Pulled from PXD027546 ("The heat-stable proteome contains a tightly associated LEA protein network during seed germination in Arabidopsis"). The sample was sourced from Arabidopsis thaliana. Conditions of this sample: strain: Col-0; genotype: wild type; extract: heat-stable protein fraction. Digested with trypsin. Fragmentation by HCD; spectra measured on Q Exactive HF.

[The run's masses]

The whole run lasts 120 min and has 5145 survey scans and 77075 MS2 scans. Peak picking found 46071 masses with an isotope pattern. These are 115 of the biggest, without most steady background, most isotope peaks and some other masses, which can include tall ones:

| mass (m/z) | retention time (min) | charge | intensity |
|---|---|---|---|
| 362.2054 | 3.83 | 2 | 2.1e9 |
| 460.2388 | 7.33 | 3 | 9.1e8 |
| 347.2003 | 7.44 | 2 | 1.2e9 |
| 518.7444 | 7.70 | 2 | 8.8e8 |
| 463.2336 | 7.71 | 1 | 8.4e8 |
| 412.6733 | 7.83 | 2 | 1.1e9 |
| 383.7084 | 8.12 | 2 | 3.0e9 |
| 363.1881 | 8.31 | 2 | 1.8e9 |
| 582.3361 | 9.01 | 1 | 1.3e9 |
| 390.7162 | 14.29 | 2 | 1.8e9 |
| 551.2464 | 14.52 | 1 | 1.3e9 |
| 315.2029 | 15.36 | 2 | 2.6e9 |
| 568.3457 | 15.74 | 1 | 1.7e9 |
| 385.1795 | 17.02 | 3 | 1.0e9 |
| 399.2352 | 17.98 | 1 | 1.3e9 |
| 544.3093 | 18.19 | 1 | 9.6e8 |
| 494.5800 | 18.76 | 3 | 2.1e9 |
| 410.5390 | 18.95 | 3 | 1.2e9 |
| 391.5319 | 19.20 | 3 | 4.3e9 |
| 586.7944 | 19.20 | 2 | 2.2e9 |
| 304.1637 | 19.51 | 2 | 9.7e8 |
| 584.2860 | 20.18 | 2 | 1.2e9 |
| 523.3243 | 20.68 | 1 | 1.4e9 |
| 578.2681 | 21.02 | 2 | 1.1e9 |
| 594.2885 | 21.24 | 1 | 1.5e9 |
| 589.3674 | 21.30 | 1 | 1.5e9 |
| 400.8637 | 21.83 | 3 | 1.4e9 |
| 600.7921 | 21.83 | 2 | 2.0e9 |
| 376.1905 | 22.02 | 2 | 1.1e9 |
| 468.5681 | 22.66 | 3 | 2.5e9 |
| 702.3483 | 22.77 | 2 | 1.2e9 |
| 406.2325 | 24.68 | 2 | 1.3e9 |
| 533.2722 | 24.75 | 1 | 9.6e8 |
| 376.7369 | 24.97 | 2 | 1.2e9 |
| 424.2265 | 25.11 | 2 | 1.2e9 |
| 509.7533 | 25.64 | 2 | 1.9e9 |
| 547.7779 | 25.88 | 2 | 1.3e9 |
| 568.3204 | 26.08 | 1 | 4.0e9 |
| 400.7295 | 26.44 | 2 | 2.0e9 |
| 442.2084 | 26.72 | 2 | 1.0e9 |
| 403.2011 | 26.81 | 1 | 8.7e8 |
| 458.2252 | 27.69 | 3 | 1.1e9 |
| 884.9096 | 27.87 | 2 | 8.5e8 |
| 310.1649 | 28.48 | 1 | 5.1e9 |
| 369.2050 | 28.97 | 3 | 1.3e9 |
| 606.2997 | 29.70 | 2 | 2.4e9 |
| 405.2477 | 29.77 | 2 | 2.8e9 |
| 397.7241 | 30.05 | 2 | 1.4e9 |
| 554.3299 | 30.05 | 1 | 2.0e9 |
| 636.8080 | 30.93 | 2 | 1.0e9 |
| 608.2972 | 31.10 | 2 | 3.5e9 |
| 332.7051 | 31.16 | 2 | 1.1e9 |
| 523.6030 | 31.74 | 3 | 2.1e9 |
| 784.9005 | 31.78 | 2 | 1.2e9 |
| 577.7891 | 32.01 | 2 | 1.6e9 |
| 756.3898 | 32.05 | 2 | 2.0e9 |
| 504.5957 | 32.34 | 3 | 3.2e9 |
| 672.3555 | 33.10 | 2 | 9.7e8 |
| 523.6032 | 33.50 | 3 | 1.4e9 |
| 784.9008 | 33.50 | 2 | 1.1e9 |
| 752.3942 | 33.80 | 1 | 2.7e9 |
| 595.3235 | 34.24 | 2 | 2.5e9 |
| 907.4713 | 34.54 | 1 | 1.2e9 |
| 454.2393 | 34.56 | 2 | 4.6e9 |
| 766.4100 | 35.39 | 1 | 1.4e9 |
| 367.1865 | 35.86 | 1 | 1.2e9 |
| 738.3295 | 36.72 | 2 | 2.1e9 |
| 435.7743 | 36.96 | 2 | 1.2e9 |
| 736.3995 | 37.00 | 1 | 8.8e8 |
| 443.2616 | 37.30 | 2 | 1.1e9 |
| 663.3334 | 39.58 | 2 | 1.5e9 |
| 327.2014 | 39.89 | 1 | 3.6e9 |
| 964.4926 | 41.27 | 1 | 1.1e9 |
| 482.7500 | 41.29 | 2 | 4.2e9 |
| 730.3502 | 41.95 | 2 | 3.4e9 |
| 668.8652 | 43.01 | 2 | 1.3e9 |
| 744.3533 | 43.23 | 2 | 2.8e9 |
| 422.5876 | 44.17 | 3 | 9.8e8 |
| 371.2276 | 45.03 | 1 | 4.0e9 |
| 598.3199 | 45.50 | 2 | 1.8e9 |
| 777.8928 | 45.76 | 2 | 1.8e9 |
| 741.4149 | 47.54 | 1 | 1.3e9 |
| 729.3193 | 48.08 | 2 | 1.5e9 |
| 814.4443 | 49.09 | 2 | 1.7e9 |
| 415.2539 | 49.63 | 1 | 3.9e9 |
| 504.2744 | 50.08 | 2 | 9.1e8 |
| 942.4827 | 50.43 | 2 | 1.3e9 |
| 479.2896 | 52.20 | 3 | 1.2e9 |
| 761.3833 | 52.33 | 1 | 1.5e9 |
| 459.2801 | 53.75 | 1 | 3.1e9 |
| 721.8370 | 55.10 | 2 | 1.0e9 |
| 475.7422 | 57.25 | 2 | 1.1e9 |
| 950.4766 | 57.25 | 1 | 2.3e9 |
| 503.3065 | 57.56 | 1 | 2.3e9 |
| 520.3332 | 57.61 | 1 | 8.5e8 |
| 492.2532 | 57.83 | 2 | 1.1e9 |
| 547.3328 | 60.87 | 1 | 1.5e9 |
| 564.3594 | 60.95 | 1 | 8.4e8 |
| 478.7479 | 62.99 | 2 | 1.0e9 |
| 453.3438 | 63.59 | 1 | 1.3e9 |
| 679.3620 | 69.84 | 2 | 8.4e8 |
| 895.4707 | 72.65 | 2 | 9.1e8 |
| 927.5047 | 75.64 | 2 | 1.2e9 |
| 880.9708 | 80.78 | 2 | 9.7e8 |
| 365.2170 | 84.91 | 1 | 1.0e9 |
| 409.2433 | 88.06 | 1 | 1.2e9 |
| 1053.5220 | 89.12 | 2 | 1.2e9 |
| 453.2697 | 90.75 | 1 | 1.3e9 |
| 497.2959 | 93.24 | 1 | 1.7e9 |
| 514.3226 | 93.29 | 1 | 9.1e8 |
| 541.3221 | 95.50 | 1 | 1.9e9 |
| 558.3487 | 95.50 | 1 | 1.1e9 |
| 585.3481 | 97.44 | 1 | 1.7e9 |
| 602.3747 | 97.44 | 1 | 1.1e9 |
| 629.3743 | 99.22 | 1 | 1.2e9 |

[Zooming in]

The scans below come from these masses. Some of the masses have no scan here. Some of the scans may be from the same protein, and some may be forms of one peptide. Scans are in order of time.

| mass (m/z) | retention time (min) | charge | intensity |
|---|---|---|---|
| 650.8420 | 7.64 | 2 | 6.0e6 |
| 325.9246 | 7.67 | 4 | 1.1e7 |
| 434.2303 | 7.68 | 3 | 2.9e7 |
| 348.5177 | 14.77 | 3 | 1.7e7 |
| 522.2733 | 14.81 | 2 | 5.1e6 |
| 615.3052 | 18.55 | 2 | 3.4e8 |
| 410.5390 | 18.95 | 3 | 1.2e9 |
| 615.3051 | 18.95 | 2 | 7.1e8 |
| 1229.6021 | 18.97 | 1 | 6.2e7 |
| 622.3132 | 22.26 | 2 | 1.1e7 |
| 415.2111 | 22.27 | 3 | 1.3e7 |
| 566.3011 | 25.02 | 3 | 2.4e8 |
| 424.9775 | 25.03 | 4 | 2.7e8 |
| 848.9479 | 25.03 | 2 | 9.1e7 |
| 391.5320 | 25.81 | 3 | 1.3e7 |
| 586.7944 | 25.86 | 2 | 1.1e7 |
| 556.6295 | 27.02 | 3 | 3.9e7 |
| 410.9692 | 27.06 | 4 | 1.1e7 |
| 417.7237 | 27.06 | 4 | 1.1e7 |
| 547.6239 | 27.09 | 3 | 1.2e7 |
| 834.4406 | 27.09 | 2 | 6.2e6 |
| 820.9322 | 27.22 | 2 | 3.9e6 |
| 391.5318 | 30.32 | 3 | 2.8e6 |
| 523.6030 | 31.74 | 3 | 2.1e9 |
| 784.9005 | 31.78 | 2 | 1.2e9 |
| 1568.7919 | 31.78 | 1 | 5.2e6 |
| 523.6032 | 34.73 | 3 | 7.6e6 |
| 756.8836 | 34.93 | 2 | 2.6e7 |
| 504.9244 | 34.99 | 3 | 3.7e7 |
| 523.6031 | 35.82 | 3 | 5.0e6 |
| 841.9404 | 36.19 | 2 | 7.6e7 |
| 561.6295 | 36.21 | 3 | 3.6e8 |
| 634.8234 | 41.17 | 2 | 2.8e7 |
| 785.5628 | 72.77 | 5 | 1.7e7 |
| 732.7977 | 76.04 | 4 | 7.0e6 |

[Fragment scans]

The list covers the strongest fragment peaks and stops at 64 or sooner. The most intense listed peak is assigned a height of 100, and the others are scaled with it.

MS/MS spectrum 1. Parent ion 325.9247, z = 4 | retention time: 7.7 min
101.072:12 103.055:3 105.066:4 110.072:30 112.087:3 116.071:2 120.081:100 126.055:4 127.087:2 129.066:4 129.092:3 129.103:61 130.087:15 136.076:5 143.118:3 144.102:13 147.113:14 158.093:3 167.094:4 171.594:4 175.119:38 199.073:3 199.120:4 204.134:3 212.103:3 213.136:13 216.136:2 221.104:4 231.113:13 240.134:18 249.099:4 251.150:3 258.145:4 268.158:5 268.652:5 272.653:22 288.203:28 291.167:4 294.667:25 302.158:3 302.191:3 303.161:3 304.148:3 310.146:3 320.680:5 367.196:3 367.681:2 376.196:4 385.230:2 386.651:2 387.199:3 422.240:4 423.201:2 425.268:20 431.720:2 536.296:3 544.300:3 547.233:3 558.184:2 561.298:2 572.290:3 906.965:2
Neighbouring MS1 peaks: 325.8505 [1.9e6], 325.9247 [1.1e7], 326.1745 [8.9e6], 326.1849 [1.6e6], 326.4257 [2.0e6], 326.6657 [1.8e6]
Putative peptide: KEFQQSQHLR (firm, 99%)
Protein: 2S seed storage protein 2 (AT2S2, P15458) (or a close relative)
Explained peaks: 101.072 is immonium Q; 110.072 is immonium H; 112.087 is immonium R-NH3; 120.081 is immonium F; 158.093 is y1-NH3; 175.119 is y1; 213.136 is y3^2; 240.134 is b2-H2O; 251.150 is HL internal; 258.145 is b2; 268.652 is y4-NH3^2; 288.203 is y2; 320.680 is y5^2; 376.196 is b9^3; 387.199 is b3-H2O; 536.296 is y4-NH3

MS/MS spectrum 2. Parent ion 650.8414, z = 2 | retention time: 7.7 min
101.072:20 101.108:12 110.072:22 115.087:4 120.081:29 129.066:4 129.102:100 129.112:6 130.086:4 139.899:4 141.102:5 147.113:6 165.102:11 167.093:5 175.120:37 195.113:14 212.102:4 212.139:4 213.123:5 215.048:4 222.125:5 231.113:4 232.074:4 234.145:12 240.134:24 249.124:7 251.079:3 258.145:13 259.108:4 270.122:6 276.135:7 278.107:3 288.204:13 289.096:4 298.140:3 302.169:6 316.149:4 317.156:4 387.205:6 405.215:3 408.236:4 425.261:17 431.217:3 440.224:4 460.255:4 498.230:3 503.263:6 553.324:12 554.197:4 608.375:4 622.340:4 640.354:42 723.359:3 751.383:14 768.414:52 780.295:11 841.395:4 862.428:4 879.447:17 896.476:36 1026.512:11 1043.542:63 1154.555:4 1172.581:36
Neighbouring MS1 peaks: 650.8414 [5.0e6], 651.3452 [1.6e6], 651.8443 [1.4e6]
Same neutral mass as scan 1, at another charge and at about the same time. Recurring here: that scan's b2, y1 and y2.
Putative peptide: KEFQQSQHLR (firm, 99%)
Protein: 2S seed storage protein 2 (AT2S2, P15458) (or a close relative)
Explained peaks: 101.072 is immonium Q; 101.108 is a1; 110.072 is immonium H; 120.081 is immonium F; 129.112 is immonium R; 175.120 is y1; 240.134 is b2-H2O; 258.145 is b2; 276.135 is FQ internal; 288.204 is y2; 387.205 is b3-H2O; 405.215 is b3; 408.236 is y3-NH3; 425.261 is y3; 440.224 is y7-NH3^2; 553.324 is y4; 622.340 is y5-H2O; 640.354 is y5; 751.383 is y6-NH3; 768.414 is y6; 879.447 is y7-NH3; 896.476 is y7; 1026.512 is y8-NH3; 1043.542 is y8; 1172.581 is y9

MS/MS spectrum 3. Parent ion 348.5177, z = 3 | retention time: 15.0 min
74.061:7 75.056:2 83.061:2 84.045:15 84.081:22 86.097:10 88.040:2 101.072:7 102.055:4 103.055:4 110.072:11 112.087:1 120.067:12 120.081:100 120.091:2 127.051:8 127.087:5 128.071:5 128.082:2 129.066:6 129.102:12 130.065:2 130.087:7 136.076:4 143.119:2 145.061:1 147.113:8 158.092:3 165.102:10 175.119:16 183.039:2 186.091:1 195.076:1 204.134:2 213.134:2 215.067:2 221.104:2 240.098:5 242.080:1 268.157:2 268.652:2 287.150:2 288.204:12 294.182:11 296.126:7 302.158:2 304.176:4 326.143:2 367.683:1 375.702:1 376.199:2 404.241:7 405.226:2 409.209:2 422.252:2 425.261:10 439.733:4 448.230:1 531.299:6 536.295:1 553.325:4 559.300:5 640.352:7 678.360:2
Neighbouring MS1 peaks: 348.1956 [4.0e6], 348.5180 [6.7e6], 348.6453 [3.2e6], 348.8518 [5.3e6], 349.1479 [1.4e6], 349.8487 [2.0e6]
Compared with scan 2, the neutral mass is about 257.14 Da lighter. Shared peaks include scan 2's y1, y2, y3, y4 and y5.
Putative peptide: FQQSQHLR (firm, 98%)
Protein: 2S seed storage protein 2 (AT2S2, P15458) (or a close relative)
Explained peaks: 84.045 is immonium Q-NH3; 86.097 is immonium L/I; 101.072 is immonium Q; 110.072 is immonium H; 112.087 is immonium R-NH3; 120.081 is immonium F; 158.092 is y1-NH3; 175.119 is y1; 213.134 is y3^2; 268.652 is y4-NH3^2; 288.204 is y2; 375.702 is y6-H2O^2; 376.199 is a3; 425.261 is y3; 439.733 is y7-H2O^2; 536.295 is y4-NH3; 553.325 is y4; 640.352 is y5

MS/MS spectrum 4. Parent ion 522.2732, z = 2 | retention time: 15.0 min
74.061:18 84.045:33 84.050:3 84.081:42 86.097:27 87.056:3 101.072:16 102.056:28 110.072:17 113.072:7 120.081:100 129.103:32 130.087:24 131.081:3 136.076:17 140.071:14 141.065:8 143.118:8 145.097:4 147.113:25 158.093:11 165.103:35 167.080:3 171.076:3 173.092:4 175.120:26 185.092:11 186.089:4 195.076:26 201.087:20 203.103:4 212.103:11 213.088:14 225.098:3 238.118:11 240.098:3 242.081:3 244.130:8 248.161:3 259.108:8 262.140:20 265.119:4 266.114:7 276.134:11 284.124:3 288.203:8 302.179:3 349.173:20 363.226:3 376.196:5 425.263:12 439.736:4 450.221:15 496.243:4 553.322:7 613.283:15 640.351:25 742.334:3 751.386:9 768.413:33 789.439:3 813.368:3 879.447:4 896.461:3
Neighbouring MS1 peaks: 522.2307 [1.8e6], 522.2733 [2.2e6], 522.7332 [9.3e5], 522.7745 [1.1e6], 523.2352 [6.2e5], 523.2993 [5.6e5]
Same neutral mass as scan 3, in a different charge state and at about the same time. The peaks in common include that scan's y1, y2, y3, y4 and y5.
Putative peptide: FQQSQHLR (firm, 99%)
Protein: 2S seed storage protein 2 (AT2S2, P15458) (or a close relative)
Explained peaks: 84.045 is immonium Q-NH3; 86.097 is immonium L/I; 101.072 is immonium Q; 110.072 is immonium H; 120.081 is immonium F; 158.093 is y1-NH3; 175.120 is y1; 259.108 is b2-NH3; 276.134 is b2; 288.203 is y2; 376.196 is a3; 425.263 is y3; 439.736 is y7-H2O^2; 553.322 is y4; 640.351 is y5; 751.386 is y6-NH3; 768.413 is y6; 879.447 is y7-NH3

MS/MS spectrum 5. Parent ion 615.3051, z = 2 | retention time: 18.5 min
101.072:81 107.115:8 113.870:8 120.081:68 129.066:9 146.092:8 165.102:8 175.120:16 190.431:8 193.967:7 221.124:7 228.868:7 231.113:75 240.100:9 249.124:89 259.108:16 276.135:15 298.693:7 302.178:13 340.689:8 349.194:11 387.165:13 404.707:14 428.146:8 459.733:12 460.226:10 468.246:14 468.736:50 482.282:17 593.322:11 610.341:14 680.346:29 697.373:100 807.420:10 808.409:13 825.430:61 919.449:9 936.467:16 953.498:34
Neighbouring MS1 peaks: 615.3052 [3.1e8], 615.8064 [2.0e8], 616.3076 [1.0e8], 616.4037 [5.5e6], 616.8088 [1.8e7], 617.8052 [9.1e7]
Putative peptide: EFQQSQH[+57.0215]LR (fair, 75%)
Protein: 2S seed storage protein 2 (AT2S2, P15458) (or a close relative), if the peptide is right
Explained peaks: 101.072 is immonium Q; 120.081 is immonium F; 175.120 is y1; 249.124 is a2; 259.108 is b2-H2O; 276.135 is FQ internal; 349.194 is y5^2; 387.165 is b3-H2O; 404.707 is y6-NH3^2; 468.246 is y7-H2O^2; 468.736 is y7-NH3^2; 482.282 is y3; 593.322 is y4-NH3; 610.341 is y4; 680.346 is y5-NH3; 697.373 is y5; 807.420 is y6-H2O; 808.409 is y6-NH3; 825.430 is y6; 936.467 is y7-NH3; 953.498 is y7

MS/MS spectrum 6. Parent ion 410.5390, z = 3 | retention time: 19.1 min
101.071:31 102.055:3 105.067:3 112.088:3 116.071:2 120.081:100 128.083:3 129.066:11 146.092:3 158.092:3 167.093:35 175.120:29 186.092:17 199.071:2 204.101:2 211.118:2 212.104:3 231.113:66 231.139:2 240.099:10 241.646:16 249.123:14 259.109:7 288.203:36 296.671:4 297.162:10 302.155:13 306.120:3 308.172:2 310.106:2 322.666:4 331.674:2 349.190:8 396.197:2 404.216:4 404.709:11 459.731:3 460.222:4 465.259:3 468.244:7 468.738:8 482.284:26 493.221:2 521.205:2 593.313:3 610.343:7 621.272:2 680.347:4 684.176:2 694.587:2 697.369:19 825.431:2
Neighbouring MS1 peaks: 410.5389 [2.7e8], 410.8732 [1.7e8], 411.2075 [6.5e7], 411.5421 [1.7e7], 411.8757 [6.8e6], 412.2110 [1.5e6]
Putative peptide: EFQQSQH[+57.0215]LR (good, 90%)
Protein: 2S seed storage protein 2 (AT2S2, P15458) (or a close relative)
Explained peaks: 101.071 is immonium Q; 102.055 is a1; 112.088 is immonium R-NH3; 120.081 is immonium F; 158.092 is y1-NH3; 175.120 is y1; 241.646 is y3^2; 249.123 is a2; 259.109 is b2-H2O; 288.203 is y2; 297.162 is y4-NH3^2; 308.172 is H[+57.0215]L internal; 349.190 is y5^2; 404.216 is y6-H2O^2; 404.709 is y6-NH3^2; 465.259 is y3-NH3; 468.244 is y7-H2O^2; 468.738 is y7-NH3^2; 482.284 is y3; 593.313 is y4-NH3; 610.343 is y4; 680.347 is y5-NH3; 697.369 is y5; 825.431 is y6

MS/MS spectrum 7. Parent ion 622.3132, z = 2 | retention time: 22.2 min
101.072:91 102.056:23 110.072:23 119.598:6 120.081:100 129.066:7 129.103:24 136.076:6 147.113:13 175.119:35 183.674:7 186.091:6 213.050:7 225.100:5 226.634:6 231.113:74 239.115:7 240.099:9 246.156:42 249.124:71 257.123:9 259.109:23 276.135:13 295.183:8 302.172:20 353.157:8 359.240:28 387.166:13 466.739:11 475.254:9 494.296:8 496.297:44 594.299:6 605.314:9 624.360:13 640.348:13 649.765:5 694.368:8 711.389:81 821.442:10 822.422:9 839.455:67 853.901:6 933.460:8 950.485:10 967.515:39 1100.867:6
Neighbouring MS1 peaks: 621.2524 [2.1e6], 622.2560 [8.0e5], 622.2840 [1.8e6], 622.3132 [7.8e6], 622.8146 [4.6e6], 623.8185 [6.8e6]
Relative to scan 6, this peptide measures about 14.02 Da heavier. Shifted by that mass: that scan's y3 to 496.297 (y4 here), y4 to 624.360 (y5 here), y5 to 711.389 (y6 here), y6 to 839.455 (y7 here).
Putative peptide: EFQQSQHLRA (firm, 99%)
Protein: 2S seed storage protein 2 (AT2S2, P15458) (or a close relative)
Explained peaks: 101.072 is immonium Q; 102.056 is a1; 110.072 is immonium H; 120.081 is immonium F; 246.156 is y2; 249.124 is a2; 257.123 is QQ internal; 259.109 is b2-H2O; 276.135 is FQ internal; 353.157 is SQH internal; 359.240 is y3; 387.166 is b3-H2O; 475.254 is y8-H2O^2; 496.297 is y4; 624.360 is y5; 694.368 is y6-NH3; 711.389 is y6; 821.442 is y7-H2O; 822.422 is y7-NH3; 839.455 is y7; 950.485 is y8-NH3; 967.515 is y8

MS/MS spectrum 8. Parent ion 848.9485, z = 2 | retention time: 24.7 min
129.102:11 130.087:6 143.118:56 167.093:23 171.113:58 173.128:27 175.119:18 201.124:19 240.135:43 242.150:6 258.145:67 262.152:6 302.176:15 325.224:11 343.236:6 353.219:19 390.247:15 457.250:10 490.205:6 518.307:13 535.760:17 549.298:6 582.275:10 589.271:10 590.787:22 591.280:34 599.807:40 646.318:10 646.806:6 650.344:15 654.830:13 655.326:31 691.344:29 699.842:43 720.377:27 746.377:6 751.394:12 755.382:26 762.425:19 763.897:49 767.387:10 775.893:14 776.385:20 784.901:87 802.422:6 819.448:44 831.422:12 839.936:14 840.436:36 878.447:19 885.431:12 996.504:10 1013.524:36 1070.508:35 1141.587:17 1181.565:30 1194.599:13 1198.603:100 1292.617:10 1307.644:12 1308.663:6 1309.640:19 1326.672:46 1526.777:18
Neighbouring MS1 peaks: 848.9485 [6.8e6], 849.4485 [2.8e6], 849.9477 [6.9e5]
Putative peptide: AVSLQGQH[+57.0215]GPFQSRK (good, 90%)
Protein: 2S seed storage protein 2 (AT2S2, P15458) (or a close relative)
Explained peaks: 129.102 is y1-H2O; 130.087 is y1-NH3; 143.118 is a2; 171.113 is b2; 173.128 is SL-CO internal; 201.124 is SL internal; 240.135 is b3-H2O; 242.150 is LQ internal; 258.145 is b3; 353.219 is b4-H2O; 390.247 is y3; 518.307 is y4; 599.807 is y10^2; 654.830 is y11-H2O^2; 655.326 is y11-NH3^2; 720.377 is y12^2; 755.382 is y13-NH3^2; 762.425 is y6; 763.897 is y13^2; 767.387 is b14-NH3^2; 775.893 is b14^2; 802.422 is y7-NH3; 819.448 is y7; 839.936 is prec-H2O^2; 840.436 is prec-NH3^2; 878.447 is b8; 996.504 is y8-NH3; 1013.524 is y8; 1141.587 is y9; 1198.603 is y10; 1307.644 is b12; 1308.663 is y11-H2O; 1309.640 is y11-NH3; 1326.672 is y11; 1526.777 is y13

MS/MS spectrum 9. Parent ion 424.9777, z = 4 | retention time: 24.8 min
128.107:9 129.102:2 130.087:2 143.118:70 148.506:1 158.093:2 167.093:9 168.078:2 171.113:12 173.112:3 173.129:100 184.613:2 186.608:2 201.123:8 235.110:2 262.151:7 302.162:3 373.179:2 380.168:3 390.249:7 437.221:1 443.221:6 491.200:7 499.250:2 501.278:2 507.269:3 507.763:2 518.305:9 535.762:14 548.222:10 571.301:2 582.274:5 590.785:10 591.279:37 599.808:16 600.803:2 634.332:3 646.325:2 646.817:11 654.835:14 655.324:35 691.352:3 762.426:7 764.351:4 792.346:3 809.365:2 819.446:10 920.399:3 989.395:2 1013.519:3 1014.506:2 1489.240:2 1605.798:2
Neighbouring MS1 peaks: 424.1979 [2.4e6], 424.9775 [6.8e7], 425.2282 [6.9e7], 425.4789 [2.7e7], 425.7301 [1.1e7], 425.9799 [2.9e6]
Same neutral mass as scan 8, in a different charge state and at about the same time. Recurring here: scan 8's b2, y3, y4, y6, y7, y8 and y10^2.
Putative peptide: AVSLQGQH[+57.0215]GPFQSRK (good, 90%)
Protein: 2S seed storage protein 2 (AT2S2, P15458) (or a close relative)
Explained peaks: 129.102 is y1-H2O; 130.087 is y1-NH3; 143.118 is a2; 171.113 is b2; 173.129 is SL-CO internal; 201.123 is SL internal; 380.168 is GQH[+57.0215] internal; 390.249 is y3; 501.278 is y4-NH3; 507.269 is y8^2; 507.763 is b10-H2O^2; 518.305 is y4; 571.301 is y9^2; 599.808 is y10^2; 654.835 is y11-H2O^2; 655.324 is y11-NH3^2; 762.426 is y6; 819.446 is y7; 1013.519 is y8; 1014.506 is b10-H2O

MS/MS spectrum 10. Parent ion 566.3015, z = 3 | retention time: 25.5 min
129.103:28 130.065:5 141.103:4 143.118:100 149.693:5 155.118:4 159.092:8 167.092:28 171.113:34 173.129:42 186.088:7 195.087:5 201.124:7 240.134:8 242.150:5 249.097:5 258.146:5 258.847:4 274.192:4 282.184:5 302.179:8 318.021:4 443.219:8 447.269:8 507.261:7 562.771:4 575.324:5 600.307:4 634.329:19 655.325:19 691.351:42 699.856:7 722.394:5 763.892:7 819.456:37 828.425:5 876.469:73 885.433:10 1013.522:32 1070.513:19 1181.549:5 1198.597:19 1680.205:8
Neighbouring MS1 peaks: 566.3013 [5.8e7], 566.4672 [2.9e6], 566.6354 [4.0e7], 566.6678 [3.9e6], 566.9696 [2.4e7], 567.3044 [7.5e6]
Same neutral mass and time as scan 8, whose b2, b3, y7, y8, y10 and y13^2 are here too. So this is probably the same peptide, though this scan can't settle it alone.
Putative peptide: unassigned

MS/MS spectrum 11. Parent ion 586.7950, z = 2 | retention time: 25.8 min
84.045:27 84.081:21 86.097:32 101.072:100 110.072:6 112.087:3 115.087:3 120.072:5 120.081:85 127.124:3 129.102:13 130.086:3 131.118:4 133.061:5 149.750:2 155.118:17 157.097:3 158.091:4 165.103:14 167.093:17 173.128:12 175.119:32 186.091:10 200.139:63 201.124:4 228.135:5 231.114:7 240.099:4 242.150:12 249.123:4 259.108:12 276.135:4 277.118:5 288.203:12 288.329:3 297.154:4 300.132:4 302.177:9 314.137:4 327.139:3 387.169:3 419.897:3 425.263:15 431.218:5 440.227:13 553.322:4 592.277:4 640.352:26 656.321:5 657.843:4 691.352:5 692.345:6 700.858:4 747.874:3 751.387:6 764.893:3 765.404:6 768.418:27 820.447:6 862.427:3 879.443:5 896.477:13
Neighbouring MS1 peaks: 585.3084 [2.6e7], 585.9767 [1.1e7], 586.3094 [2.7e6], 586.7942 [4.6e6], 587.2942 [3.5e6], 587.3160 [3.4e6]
Relative to scan 6, this peptide measures about 57.02 Da lighter. Recurring here: scan 6's y1 and y2. Shifted by that mass: scan 6's y3 to 425.263, y4 to 553.322, y5 to 640.352, y6 to 768.418.
Putative peptide: EFQQSQHLR (firm, 99%)
Protein: 2S seed storage protein 2 (AT2S2, P15458) (or a close relative)
Explained peaks: 84.045 is immonium E-H2O; 86.097 is immonium L/I; 101.072 is immonium Q; 110.072 is immonium H; 112.087 is immonium R-NH3; 120.081 is immonium F; 158.091 is y1-NH3; 175.119 is y1; 249.123 is a2; 259.108 is b2-H2O; 276.135 is FQ internal; 277.118 is b2; 288.203 is y2; 387.169 is b3-H2O; 425.263 is y3; 440.227 is y7-NH3^2; 553.322 is y4; 640.352 is y5; 751.387 is y6-NH3; 768.418 is y6; 879.443 is y7-NH3; 896.477 is y7

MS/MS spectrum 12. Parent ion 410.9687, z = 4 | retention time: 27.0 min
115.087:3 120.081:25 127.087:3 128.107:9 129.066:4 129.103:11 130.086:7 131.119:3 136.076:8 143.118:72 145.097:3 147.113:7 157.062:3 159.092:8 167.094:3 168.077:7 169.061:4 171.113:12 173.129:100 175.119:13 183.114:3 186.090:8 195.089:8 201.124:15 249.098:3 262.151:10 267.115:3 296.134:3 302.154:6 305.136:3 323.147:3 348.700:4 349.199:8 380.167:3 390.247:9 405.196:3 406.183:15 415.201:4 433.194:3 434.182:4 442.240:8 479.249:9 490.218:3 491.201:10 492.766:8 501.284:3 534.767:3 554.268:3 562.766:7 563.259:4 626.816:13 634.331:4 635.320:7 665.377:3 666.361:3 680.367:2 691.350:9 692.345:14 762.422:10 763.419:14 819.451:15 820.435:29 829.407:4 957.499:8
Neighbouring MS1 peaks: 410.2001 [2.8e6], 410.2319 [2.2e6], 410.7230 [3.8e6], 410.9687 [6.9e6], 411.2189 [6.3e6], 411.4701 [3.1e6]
Relative to scan 9, the neutral mass is about 56.04 Da lighter. The peaks in common include that scan's b2 and y3. Shifted by that mass, divided by the ion's charge: scan 9's y7 to 763.419 (y6 here), y8 to 957.499, y8^2 to 479.249.
Putative peptide: AVSLQGQHGPFQ[+0.9840]SRK (good, 85%)
Protein: 2S seed storage protein 2 (AT2S2, P15458) (or a close relative)
Explained peaks: 120.081 is immonium F; 129.103 is y1-H2O; 130.086 is y1-NH3; 143.118 is a2; 147.113 is y1; 171.113 is b2; 302.154 is GPF internal; 323.147 is GQH internal; 380.167 is GQHG internal; 390.247 is y3; 479.249 is y8^2; 501.284 is y4-H2O; 534.767 is y9-NH3^2; 626.816 is y11-H2O^2; 666.361 is y5; 763.419 is y6; 820.435 is y7; 957.499 is y8

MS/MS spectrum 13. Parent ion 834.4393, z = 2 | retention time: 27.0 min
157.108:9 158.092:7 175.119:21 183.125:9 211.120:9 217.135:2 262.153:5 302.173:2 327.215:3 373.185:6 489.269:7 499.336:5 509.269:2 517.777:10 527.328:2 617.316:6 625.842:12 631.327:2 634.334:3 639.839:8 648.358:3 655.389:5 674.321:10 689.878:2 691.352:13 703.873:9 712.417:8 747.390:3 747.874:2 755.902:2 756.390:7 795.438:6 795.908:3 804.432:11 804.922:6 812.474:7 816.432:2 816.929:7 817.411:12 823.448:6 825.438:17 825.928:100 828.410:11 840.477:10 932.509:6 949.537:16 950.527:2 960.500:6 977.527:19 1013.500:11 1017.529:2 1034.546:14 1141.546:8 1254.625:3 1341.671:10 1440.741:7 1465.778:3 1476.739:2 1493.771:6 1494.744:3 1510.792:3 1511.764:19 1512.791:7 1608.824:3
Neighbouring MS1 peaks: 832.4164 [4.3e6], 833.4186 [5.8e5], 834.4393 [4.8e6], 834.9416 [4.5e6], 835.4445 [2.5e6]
Putative peptide: RAVSLQGQHGPFQSR (firm, 99%)
Protein: 2S seed storage protein 2 (AT2S2, P15458) (or a close relative)
Explained peaks: 157.108 is y1-H2O; 158.092 is y1-NH3; 175.119 is y1; 211.120 is b2-NH3; 262.153 is y2; 327.215 is b3; 373.185 is y3-NH3; 489.269 is b9^2; 499.336 is a5; 509.269 is b10-NH3^2; 517.777 is b10^2; 527.328 is b5; 617.316 is y5-NH3; 631.327 is b12-NH3^2; 634.334 is y5; 639.839 is b12^2; 655.389 is b6; 674.321 is y6-NH3; 691.352 is y6; 703.873 is b13^2; 712.417 is b7; 747.390 is b14^2; 747.874 is y14-NH3^2; 756.390 is y14^2; 812.474 is a8; 823.448 is b8-NH3; 825.438 is prec-H2O^2; 825.928 is prec-NH3^2; 828.410 is y7; 840.477 is b8; 949.537 is a9; 960.500 is b9-NH3; 977.527 is b9; 1013.500 is y9; 1017.529 is b10-NH3; 1034.546 is b10; 1141.546 is y10; 1254.625 is y11; 1341.671 is y12; 1440.741 is y13; 1465.778 is a14; 1476.739 is b14-NH3; 1493.771 is b14; 1494.744 is y14-NH3; 1511.764 is y14

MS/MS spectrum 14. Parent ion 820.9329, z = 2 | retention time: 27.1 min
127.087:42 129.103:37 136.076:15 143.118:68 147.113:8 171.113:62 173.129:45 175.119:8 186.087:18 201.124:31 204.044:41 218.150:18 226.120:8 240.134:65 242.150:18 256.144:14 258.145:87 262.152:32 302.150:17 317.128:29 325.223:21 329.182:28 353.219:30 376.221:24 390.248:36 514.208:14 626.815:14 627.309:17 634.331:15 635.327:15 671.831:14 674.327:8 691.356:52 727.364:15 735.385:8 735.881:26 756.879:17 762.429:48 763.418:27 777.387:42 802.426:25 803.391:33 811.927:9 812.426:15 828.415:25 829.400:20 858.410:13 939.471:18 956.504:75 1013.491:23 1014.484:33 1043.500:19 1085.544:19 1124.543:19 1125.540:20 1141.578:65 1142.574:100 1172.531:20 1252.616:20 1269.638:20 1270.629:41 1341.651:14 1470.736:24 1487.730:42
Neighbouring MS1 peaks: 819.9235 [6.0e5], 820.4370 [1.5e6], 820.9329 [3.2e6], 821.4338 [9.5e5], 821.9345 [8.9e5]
The same neutral mass as scan 12, at another charge and at about the same time. A modification may sit on another residue here, which would move the fragments between the two sites. The peaks in common include scan 12's b2, y1 and y3.
Putative peptide: AVSLQGQ[+0.9840]HGPFQSRK (fair, 70%); else AVSLQGQHGPFQSRK selected as M+1 (speculative, 20%); else AVSLQ[+0.9840]GQHGPFQSRK (speculative, 5%)
Protein: 2S seed storage protein 2 (AT2S2, P15458) (or a close relative)
Explained peaks for the first candidate: 129.103 is y1-H2O; 143.118 is a2; 147.113 is y1; 171.113 is b2; 173.129 is SL-CO internal; 186.087 is QG internal; 201.124 is SL internal; 240.134 is b3-H2O; 242.150 is LQ internal; 258.145 is b3; 302.150 is GPF internal; 329.182 is SLQ internal; 353.219 is b4-H2O; 390.248 is y3; 626.815 is y11-H2O^2; 627.309 is y11-NH3^2; 727.364 is y13-NH3^2; 735.881 is y13^2; 762.429 is y6; 802.426 is y7-NH3; 811.927 is prec-H2O^2; 812.426 is prec-NH3^2; 939.471 is y8-NH3; 956.504 is y8; 1085.544 is y9; 1124.543 is y10-H2O; 1125.540 is y10-NH3; 1142.574 is y10; 1252.616 is y11-H2O; 1270.629 is y11; 1470.736 is y13

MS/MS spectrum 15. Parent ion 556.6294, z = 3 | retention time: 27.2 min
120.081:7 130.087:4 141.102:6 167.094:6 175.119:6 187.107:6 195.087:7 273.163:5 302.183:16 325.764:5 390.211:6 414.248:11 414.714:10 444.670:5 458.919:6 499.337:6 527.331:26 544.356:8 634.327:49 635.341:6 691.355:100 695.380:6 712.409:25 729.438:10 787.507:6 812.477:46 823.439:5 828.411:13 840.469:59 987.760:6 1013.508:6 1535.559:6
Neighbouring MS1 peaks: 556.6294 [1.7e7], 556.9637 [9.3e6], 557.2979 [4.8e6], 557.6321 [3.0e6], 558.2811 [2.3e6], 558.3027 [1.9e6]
The same neutral mass as scan 13, in a different charge state and at about the same time. Recurring here: scan 13's b5, b7, b8, y1, y5, y6, y7 and y9.
Putative peptide: RAVSLQGQHGPFQSR (firm, 99%)
Protein: 2S seed storage protein 2 (AT2S2, P15458) (or a close relative)
Explained peaks: 120.081 is immonium F; 167.094 is HG-CO internal; 175.119 is y1; 187.107 is VS internal; 195.087 is HG internal; 390.211 is y3; 414.248 is b4; 414.714 is y7^2; 499.337 is a5; 527.331 is b5; 634.327 is y5; 691.355 is y6; 695.380 is b7-NH3; 712.409 is b7; 812.477 is a8; 823.439 is b8-NH3; 828.411 is y7; 840.469 is b8; 1013.508 is y9

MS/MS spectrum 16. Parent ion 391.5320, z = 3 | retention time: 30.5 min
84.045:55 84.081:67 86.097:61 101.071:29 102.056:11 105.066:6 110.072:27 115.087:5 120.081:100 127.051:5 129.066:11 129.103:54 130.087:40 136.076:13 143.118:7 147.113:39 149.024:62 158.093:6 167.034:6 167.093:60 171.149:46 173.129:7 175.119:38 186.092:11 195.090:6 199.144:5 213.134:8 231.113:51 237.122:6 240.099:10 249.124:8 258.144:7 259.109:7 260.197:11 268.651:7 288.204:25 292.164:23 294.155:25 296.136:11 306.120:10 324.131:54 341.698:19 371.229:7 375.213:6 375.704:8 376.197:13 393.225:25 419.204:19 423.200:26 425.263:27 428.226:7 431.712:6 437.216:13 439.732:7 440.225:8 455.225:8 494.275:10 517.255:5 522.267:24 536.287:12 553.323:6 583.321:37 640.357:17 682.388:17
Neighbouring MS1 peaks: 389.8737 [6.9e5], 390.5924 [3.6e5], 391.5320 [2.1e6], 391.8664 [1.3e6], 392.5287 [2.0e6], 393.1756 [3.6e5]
The same neutral mass as scan 11, in a different charge state, but 5 min later. Shared peaks include that scan's y1, y2, y3, y4 and y5.
Putative peptide: EFQQSQHLR (firm, 99%)
Protein: 2S seed storage protein 2 (AT2S2, P15458) (or a close relative)
Explained peaks: 84.045 is immonium E-H2O; 86.097 is immonium L/I; 101.071 is immonium Q; 102.056 is a1; 110.072 is immonium H; 120.081 is immonium F; 158.093 is y1-NH3; 175.119 is y1; 213.134 is y3^2; 249.124 is a2; 259.109 is b2-H2O; 268.651 is y4-NH3^2; 288.204 is y2; 375.704 is y6-H2O^2; 376.197 is y6-NH3^2; 425.263 is y3; 439.732 is y7-H2O^2; 440.225 is y7-NH3^2; 522.267 is y8^2; 536.287 is y4-NH3; 553.323 is y4; 640.357 is y5

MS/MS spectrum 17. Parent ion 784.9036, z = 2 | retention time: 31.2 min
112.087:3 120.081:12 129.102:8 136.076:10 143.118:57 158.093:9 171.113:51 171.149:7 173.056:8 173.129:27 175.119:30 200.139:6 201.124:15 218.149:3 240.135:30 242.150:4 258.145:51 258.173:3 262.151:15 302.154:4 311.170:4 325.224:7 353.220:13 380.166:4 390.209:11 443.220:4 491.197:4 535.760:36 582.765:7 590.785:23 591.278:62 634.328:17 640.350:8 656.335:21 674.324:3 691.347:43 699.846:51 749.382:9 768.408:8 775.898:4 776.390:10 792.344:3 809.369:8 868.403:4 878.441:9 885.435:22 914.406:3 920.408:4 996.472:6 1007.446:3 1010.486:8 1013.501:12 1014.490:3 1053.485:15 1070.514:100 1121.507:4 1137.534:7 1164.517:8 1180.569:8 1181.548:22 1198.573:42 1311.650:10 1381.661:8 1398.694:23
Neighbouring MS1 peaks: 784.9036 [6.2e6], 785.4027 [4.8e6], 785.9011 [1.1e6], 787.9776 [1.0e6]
Against scan 9, the neutral mass is about 128.09 Da lighter. Recurring here: that scan's b2. Shifted by that mass, divided by the ion's charge: that scan's y4 to 390.209 (y3 here), y6 to 634.328 (y5 here), y7 to 691.347 (y6 here), y8 to 885.435 (y7 here), y8^2 to 443.220 (y7^2 here).
Putative peptide: AVSLQGQH[+57.0215]GPFQSR (good, 90%)
Protein: 2S seed storage protein 2 (AT2S2, P15458) (or a close relative)
Explained peaks: 112.087 is immonium R-NH3; 120.081 is immonium F; 143.118 is a2; 158.093 is y1-NH3; 171.113 is b2; 173.129 is SL-CO internal; 175.119 is y1; 201.124 is SL internal; 240.135 is b3-H2O; 242.150 is LQ internal; 258.145 is b3; 262.151 is y2; 353.220 is b4-H2O; 380.166 is GQH[+57.0215] internal; 390.209 is y3; 443.220 is y7^2; 535.760 is y9^2; 590.785 is y10-H2O^2; 591.278 is y10-NH3^2; 634.328 is y5; 656.335 is y11^2; 674.324 is y6-NH3; 691.347 is y6; 699.846 is y12^2; 749.382 is y13^2; 775.898 is prec-H2O^2; 776.390 is prec-NH3^2; 868.403 is y7-NH3; 878.441 is b8; 885.435 is y7; 996.472 is y8-NH3; 1013.501 is y8; 1053.485 is y9-NH3; 1070.514 is y9; 1180.569 is y10-H2O; 1181.548 is y10-NH3; 1198.573 is y10; 1311.650 is y11; 1381.661 is y12-NH3; 1398.694 is y12

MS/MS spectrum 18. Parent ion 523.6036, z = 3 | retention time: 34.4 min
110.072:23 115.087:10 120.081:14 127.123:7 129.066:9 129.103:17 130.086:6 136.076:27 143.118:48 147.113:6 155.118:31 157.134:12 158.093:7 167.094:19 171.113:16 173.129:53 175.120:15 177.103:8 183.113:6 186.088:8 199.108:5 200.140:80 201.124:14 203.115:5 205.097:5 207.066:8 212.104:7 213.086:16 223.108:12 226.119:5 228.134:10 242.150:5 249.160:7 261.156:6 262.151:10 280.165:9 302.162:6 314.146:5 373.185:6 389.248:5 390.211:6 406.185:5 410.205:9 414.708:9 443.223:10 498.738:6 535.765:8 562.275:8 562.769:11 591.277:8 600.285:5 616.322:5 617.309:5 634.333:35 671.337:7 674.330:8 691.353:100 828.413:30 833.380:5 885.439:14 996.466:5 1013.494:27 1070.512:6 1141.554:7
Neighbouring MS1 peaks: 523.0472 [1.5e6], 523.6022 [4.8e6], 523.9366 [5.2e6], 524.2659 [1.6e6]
Same neutral mass as scan 17, in a different charge state, but 3 min later. A modification may sit on another residue here, which would move the fragments between the two sites. Shared peaks include scan 17's y1, y2, y3, y5 and y6.
Putative peptide: [+57.0215]-AVSLQGQHGPFQSR (fair, 75%); else AVSLQGQH[+57.0215]GPFQSR (speculative, 5%)
The doubt is over which residue is modified.
Protein: 2S seed storage protein 2 (AT2S2, P15458) (or a close relative), if the peptide is right
Explained peaks for the first candidate: 110.072 is immonium H; 120.081 is immonium F; 129.066 is b1; 158.093 is y1-NH3; 173.129 is SL-CO internal; 175.120 is y1; 183.113 is SL-H2O internal; 186.088 is QG internal; 200.140 is a2; 201.124 is SL internal; 228.134 is b2; 242.150 is LQ internal; 262.151 is y2; 314.146 is QGQ internal; 373.185 is y3-NH3; 390.211 is y3; 414.708 is y7^2; 498.738 is y9-NH3^2; 562.275 is y10-H2O^2; 562.769 is y10-NH3^2; 616.322 is y5-H2O; 617.309 is y5-NH3; 634.333 is y5; 671.337 is y12^2; 674.330 is y6-NH3; 691.353 is y6; 828.413 is y7; 996.466 is y9-NH3; 1013.494 is y9; 1141.554 is y10

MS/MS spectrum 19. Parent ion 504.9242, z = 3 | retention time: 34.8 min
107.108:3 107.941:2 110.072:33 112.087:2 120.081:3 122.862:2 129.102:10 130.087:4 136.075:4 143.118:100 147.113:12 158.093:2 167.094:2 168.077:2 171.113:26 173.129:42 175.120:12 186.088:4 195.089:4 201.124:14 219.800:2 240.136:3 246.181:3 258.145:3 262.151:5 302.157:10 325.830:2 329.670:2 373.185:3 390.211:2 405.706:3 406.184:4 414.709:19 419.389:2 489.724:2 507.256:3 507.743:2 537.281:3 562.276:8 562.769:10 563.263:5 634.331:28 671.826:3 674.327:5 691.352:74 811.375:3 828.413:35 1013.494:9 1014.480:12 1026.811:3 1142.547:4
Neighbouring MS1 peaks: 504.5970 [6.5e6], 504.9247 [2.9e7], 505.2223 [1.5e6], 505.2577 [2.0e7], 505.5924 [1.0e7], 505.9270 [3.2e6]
Compared with scan 17, the neutral mass is about 56.04 Da lighter. Shared peaks include that scan's b2, b3, y1, y2, y3, y5 and y6. Shifted by that mass, divided by the ion's charge: scan 17's y9 to 1014.480, y9^2 to 507.743, y10 to 1142.547, y12^2 to 671.826.
Putative peptide: AVSLQGQ[+0.9840]HGPFQSR (tentative, 60%); else AVSLQ[+0.9840]GQHGPFQSR (speculative, 35%)
The doubt is over which residue is modified.
Protein: 2S seed storage protein 2 (AT2S2, P15458) (or a close relative)
Explained peaks for the first candidate: 110.072 is immonium H; 112.087 is immonium R-NH3; 120.081 is immonium F; 143.118 is a2; 158.093 is y1-NH3; 167.094 is HG-CO internal; 171.113 is b2; 173.129 is SL-CO internal; 175.120 is y1; 186.088 is QG internal; 195.089 is HG internal; 201.124 is SL internal; 240.136 is b3-H2O; 258.145 is b3; 262.151 is y2; 373.185 is y3-NH3; 390.211 is y3; 405.706 is y7-H2O^2; 414.709 is y7^2; 507.743 is y9^2; 537.281 is y4; 562.276 is b11^2; 562.769 is y10-H2O^2; 563.263 is y10-NH3^2; 634.331 is y5; 671.826 is y12^2; 674.327 is y6-NH3; 691.352 is y6; 811.375 is y7-NH3; 828.413 is y7; 1014.480 is y9; 1142.547 is y10

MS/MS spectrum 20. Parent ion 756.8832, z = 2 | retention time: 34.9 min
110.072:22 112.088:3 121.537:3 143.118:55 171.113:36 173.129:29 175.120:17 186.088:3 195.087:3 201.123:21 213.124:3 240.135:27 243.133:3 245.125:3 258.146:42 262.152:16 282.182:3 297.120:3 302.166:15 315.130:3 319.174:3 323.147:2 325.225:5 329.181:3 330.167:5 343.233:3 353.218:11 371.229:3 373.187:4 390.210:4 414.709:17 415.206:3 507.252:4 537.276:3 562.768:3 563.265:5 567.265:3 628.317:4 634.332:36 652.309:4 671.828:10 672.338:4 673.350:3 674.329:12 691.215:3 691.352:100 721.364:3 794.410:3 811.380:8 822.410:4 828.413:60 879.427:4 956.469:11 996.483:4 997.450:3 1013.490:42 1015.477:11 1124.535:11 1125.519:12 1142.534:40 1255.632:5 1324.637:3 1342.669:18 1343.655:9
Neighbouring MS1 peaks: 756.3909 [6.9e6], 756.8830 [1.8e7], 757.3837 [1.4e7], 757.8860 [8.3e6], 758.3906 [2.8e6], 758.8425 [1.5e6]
Relative to scan 17, this peptide measures about 56.04 Da lighter. Shared peaks include scan 17's b2, b3, y1, y2, y3, y5 and y6. Shifted by that mass, divided by the ion's charge: scan 17's b8 to 822.410, y10 to 1142.534, y11 to 1255.632, y11^2 to 628.317, y12^2 to 671.828.
Putative peptide: AVSLQ[+0.9840]GQHGPFQSR (firm, 99%)
Protein: 2S seed storage protein 2 (AT2S2, P15458) (or a close relative)
Explained peaks: 110.072 is immonium H; 112.088 is immonium R-NH3; 143.118 is a2; 171.113 is b2; 173.129 is SL-CO internal; 175.120 is y1; 186.088 is GQ internal; 195.087 is HG internal; 201.123 is SL internal; 240.135 is b3-H2O; 243.133 is LQ[+0.9840] internal; 245.125 is y2-NH3; 258.146 is b3; 262.152 is y2; 315.130 is Q[+0.9840]GQ internal; 323.147 is GQH internal; 330.167 is SLQ[+0.9840] internal; 343.233 is a4; 353.218 is b4-H2O; 371.229 is b4; 373.187 is y3-NH3; 390.210 is y3; 414.709 is y7^2; 507.252 is y9^2; 537.276 is y4; 562.768 is y10-H2O^2; 563.265 is y10-NH3^2; 628.317 is y11^2; 634.332 is y5; 671.828 is y12^2; 673.350 is y6-H2O; 674.329 is y6-NH3; 691.352 is y6; 721.364 is y13^2; 811.380 is y7-NH3; 822.410 is b8; 828.413 is y7; 879.427 is b9; 956.469 is y8; 1013.490 is y9; 1124.535 is y10-H2O; 1125.519 is y10-NH3; 1142.534 is y10; 1255.632 is y11; 1324.637 is y12-H2O

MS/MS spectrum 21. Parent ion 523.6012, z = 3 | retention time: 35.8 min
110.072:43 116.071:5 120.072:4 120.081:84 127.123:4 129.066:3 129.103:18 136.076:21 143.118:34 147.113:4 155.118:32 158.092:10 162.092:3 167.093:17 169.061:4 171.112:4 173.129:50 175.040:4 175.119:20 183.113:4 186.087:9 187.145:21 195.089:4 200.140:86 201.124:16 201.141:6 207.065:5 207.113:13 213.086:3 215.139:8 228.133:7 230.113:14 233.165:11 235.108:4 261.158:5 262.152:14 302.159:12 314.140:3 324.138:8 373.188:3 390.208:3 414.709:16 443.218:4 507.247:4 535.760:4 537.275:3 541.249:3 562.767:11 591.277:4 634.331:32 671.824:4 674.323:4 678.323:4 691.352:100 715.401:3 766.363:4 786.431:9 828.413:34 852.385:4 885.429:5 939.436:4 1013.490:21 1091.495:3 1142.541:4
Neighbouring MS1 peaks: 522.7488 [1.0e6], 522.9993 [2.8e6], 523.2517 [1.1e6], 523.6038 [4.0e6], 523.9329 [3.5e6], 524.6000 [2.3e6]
Same neutral mass as scan 17, at another charge, but 5 min later. A modification may sit on another residue here, which would move the fragments between the two sites. Shared peaks include that scan's y1, y2, y3, y5 and y6.
Putative peptide: [+57.0215]-AVSLQGQHGPFQSR (fair, 70%)
Protein: 2S seed storage protein 2 (AT2S2, P15458) (or a close relative), if the peptide is right
Explained peaks: 110.072 is immonium H; 120.081 is immonium F; 129.066 is b1; 158.092 is y1-NH3; 167.093 is HG-CO internal; 173.129 is SL-CO internal; 175.119 is y1; 183.113 is SL-H2O internal; 186.087 is QG internal; 195.089 is HG internal; 200.140 is a2; 201.124 is SL internal; 201.141 is a2 M+1; 228.133 is b2; 262.152 is y2; 373.188 is y3-NH3; 390.208 is y3; 414.709 is y7^2; 507.247 is y9^2; 537.275 is y4; 562.767 is y10-NH3^2; 634.331 is y5; 674.323 is y6-NH3; 691.352 is y6; 828.413 is y7; 939.436 is y8-NH3; 1013.490 is y9

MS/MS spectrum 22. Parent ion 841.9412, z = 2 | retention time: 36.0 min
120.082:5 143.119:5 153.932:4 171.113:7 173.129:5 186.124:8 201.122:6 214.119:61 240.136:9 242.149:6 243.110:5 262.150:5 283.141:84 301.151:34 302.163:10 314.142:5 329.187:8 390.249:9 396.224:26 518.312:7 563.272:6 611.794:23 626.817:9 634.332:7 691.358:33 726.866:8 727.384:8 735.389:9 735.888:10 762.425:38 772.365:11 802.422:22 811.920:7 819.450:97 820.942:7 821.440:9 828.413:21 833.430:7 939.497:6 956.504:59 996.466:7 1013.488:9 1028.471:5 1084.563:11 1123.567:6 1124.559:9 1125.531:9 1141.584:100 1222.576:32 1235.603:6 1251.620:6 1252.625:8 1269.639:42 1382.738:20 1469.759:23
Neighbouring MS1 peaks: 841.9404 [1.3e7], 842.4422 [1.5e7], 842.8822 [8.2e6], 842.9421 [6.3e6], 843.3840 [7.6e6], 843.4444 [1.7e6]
Compared with scan 9, this peptide measures about 14.01 Da lighter. Shared peaks include scan 9's y3, y4, y6 and y7.
Putative peptide: [+43.0058]-AVSLQGQHGPFQSRK (good, 85%)
Protein: 2S seed storage protein 2 (AT2S2, P15458) (or a close relative)
Explained peaks: 120.082 is immonium F; 173.129 is SL-CO internal; 186.124 is a2; 201.122 is SL internal; 214.119 is b2; 242.149 is LQ internal; 283.141 is b3-H2O; 301.151 is b3; 390.249 is y3; 396.224 is b4-H2O; 518.312 is y4; 626.817 is y11-NH3^2; 726.866 is y13-NH3^2; 727.384 is b7; 735.389 is y13^2; 735.888 is y13^2 M+1; 762.425 is y6; 802.422 is y7-NH3; 819.450 is y7; 833.430 is prec-NH3^2; 939.497 is y8-NH3; 956.504 is y8; 1084.563 is y9; 1123.567 is y10-H2O; 1124.559 is y10-NH3; 1141.584 is y10; 1251.620 is y11-H2O; 1252.625 is y11-NH3; 1269.639 is y11; 1382.738 is y12; 1469.759 is y13

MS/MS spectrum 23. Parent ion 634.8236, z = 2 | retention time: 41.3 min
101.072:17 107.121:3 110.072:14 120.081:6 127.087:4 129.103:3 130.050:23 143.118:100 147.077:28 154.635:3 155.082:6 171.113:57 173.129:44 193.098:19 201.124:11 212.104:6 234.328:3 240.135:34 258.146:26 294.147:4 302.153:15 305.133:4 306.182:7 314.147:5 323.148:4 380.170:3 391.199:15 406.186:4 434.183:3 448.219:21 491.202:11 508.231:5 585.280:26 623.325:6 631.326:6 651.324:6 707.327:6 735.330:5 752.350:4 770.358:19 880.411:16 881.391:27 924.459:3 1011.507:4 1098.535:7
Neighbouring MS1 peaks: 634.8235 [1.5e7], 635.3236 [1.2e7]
Compared with scan 20, the neutral mass is about 244.12 Da lighter. Shared peaks include that scan's b2 and b3. Moved by the same mass: that scan's y11 to 1011.507 (y9 here).
Putative peptide: AVSLQGQHGPFQ (firm, 99%)
Protein: 2S seed storage protein 2 (AT2S2, P15458) (or a close relative)
Explained peaks: 101.072 is immonium Q; 110.072 is immonium H; 120.081 is immonium F; 127.087 is GP-CO internal; 130.050 is y1-NH3; 143.118 is a2; 147.077 is y1; 155.082 is GP internal; 171.113 is b2; 173.129 is SL-CO internal; 201.124 is SL internal; 240.135 is b3-H2O; 258.146 is b3; 294.147 is y2; 302.153 is GPF internal; 314.147 is QGQ internal; 323.148 is GQH internal; 380.170 is GQHG internal; 391.199 is y3; 448.219 is y4; 585.280 is y5; 770.358 is y7; 881.391 is y8-NH3; 1011.507 is y9; 1098.535 is y10

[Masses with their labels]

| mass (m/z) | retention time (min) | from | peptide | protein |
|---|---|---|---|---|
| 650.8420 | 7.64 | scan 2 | KEFQQSQHLR | AT2S2 (or a close relative) |
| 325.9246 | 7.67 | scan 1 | KEFQQSQHLR | AT2S2 (or a close relative) |
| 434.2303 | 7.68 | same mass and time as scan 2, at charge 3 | KEFQQSQHLR | AT2S2 (or a close relative) |
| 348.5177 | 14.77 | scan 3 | FQQSQHLR | AT2S2 (or a close relative) |
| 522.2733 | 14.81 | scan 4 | FQQSQHLR | AT2S2 (or a close relative) |
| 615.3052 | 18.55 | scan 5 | EFQQSQH[+57.0215]LR (uncertain) | AT2S2 (or a close relative), if the peptide is right |
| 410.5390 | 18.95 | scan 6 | EFQQSQH[+57.0215]LR | AT2S2 (or a close relative) |
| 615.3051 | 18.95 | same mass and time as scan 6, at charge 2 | EFQQSQH[+57.0215]LR | AT2S2 (or a close relative) |
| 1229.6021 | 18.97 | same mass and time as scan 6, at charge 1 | EFQQSQH[+57.0215]LR | AT2S2 (or a close relative) |
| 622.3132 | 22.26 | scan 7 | EFQQSQHLRA | AT2S2 (or a close relative) |
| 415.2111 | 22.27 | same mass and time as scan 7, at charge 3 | EFQQSQHLRA | AT2S2 (or a close relative) |
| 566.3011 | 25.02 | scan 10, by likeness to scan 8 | AVSLQGQH[+57.0215]GPFQSRK | AT2S2 (or a close relative) |
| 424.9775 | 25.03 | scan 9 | AVSLQGQH[+57.0215]GPFQSRK | AT2S2 (or a close relative) |
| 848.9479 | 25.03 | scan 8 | AVSLQGQH[+57.0215]GPFQSRK | AT2S2 (or a close relative) |
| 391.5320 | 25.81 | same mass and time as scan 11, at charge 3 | EFQQSQHLR | AT2S2 (or a close relative) |
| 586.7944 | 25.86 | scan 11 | EFQQSQHLR | AT2S2 (or a close relative) |
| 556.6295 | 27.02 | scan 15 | RAVSLQGQHGPFQSR | AT2S2 (or a close relative) |
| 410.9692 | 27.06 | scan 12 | AVSLQGQHGPFQ[+0.9840]SRK | AT2S2 (or a close relative) |
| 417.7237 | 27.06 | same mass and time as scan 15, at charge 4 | RAVSLQGQHGPFQSR | AT2S2 (or a close relative) |
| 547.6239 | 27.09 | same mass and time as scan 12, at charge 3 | AVSLQGQHGPFQ[+0.9840]SRK | AT2S2 (or a close relative) |
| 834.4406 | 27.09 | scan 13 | RAVSLQGQHGPFQSR | AT2S2 (or a close relative) |
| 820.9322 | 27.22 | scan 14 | AVSLQGQ[+0.9840]HGPFQSRK (modification uncertain) | AT2S2 (or a close relative) |
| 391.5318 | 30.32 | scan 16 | EFQQSQHLR | AT2S2 (or a close relative) |
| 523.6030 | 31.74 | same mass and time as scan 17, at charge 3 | AVSLQGQH[+57.0215]GPFQSR | AT2S2 (or a close relative) |
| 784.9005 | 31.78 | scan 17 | AVSLQGQH[+57.0215]GPFQSR | AT2S2 (or a close relative) |
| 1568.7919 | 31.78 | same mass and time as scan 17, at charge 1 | AVSLQGQH[+57.0215]GPFQSR | AT2S2 (or a close relative) |
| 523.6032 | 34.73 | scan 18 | [+57.0215]-AVSLQGQHGPFQSR (uncertain) | AT2S2 (or a close relative), if the peptide is right |
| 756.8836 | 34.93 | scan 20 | AVSLQ[+0.9840]GQHGPFQSR | AT2S2 (or a close relative) |
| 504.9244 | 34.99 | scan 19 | AVSLQGQ[+0.9840]HGPFQSR (site uncertain) | AT2S2 (or a close relative) |
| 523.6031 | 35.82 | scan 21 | [+57.0215]-AVSLQGQHGPFQSR (uncertain) | AT2S2 (or a close relative), if the peptide is right |
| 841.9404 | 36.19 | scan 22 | [+43.0058]-AVSLQGQHGPFQSRK | AT2S2 (or a close relative) |
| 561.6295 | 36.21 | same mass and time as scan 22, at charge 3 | [+43.0058]-AVSLQGQHGPFQSRK | AT2S2 (or a close relative) |
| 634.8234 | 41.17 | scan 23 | AVSLQGQHGPFQ | AT2S2 (or a close relative) |
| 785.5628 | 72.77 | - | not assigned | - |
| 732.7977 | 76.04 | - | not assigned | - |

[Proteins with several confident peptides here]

- Scans 1, 2, 3, 4, 6, 7, 8, 9, 11, 12, 13, 14, 15, 16, 17, 19, 20, 22 and 23: 8 peptides of 2S seed storage protein 2 (AT2S2, P15458). These scans cover residues 47-57 and 123-138 of its 170 residues. Each could also come from a close relative. Scans 5, 18 and 21 may belong here too.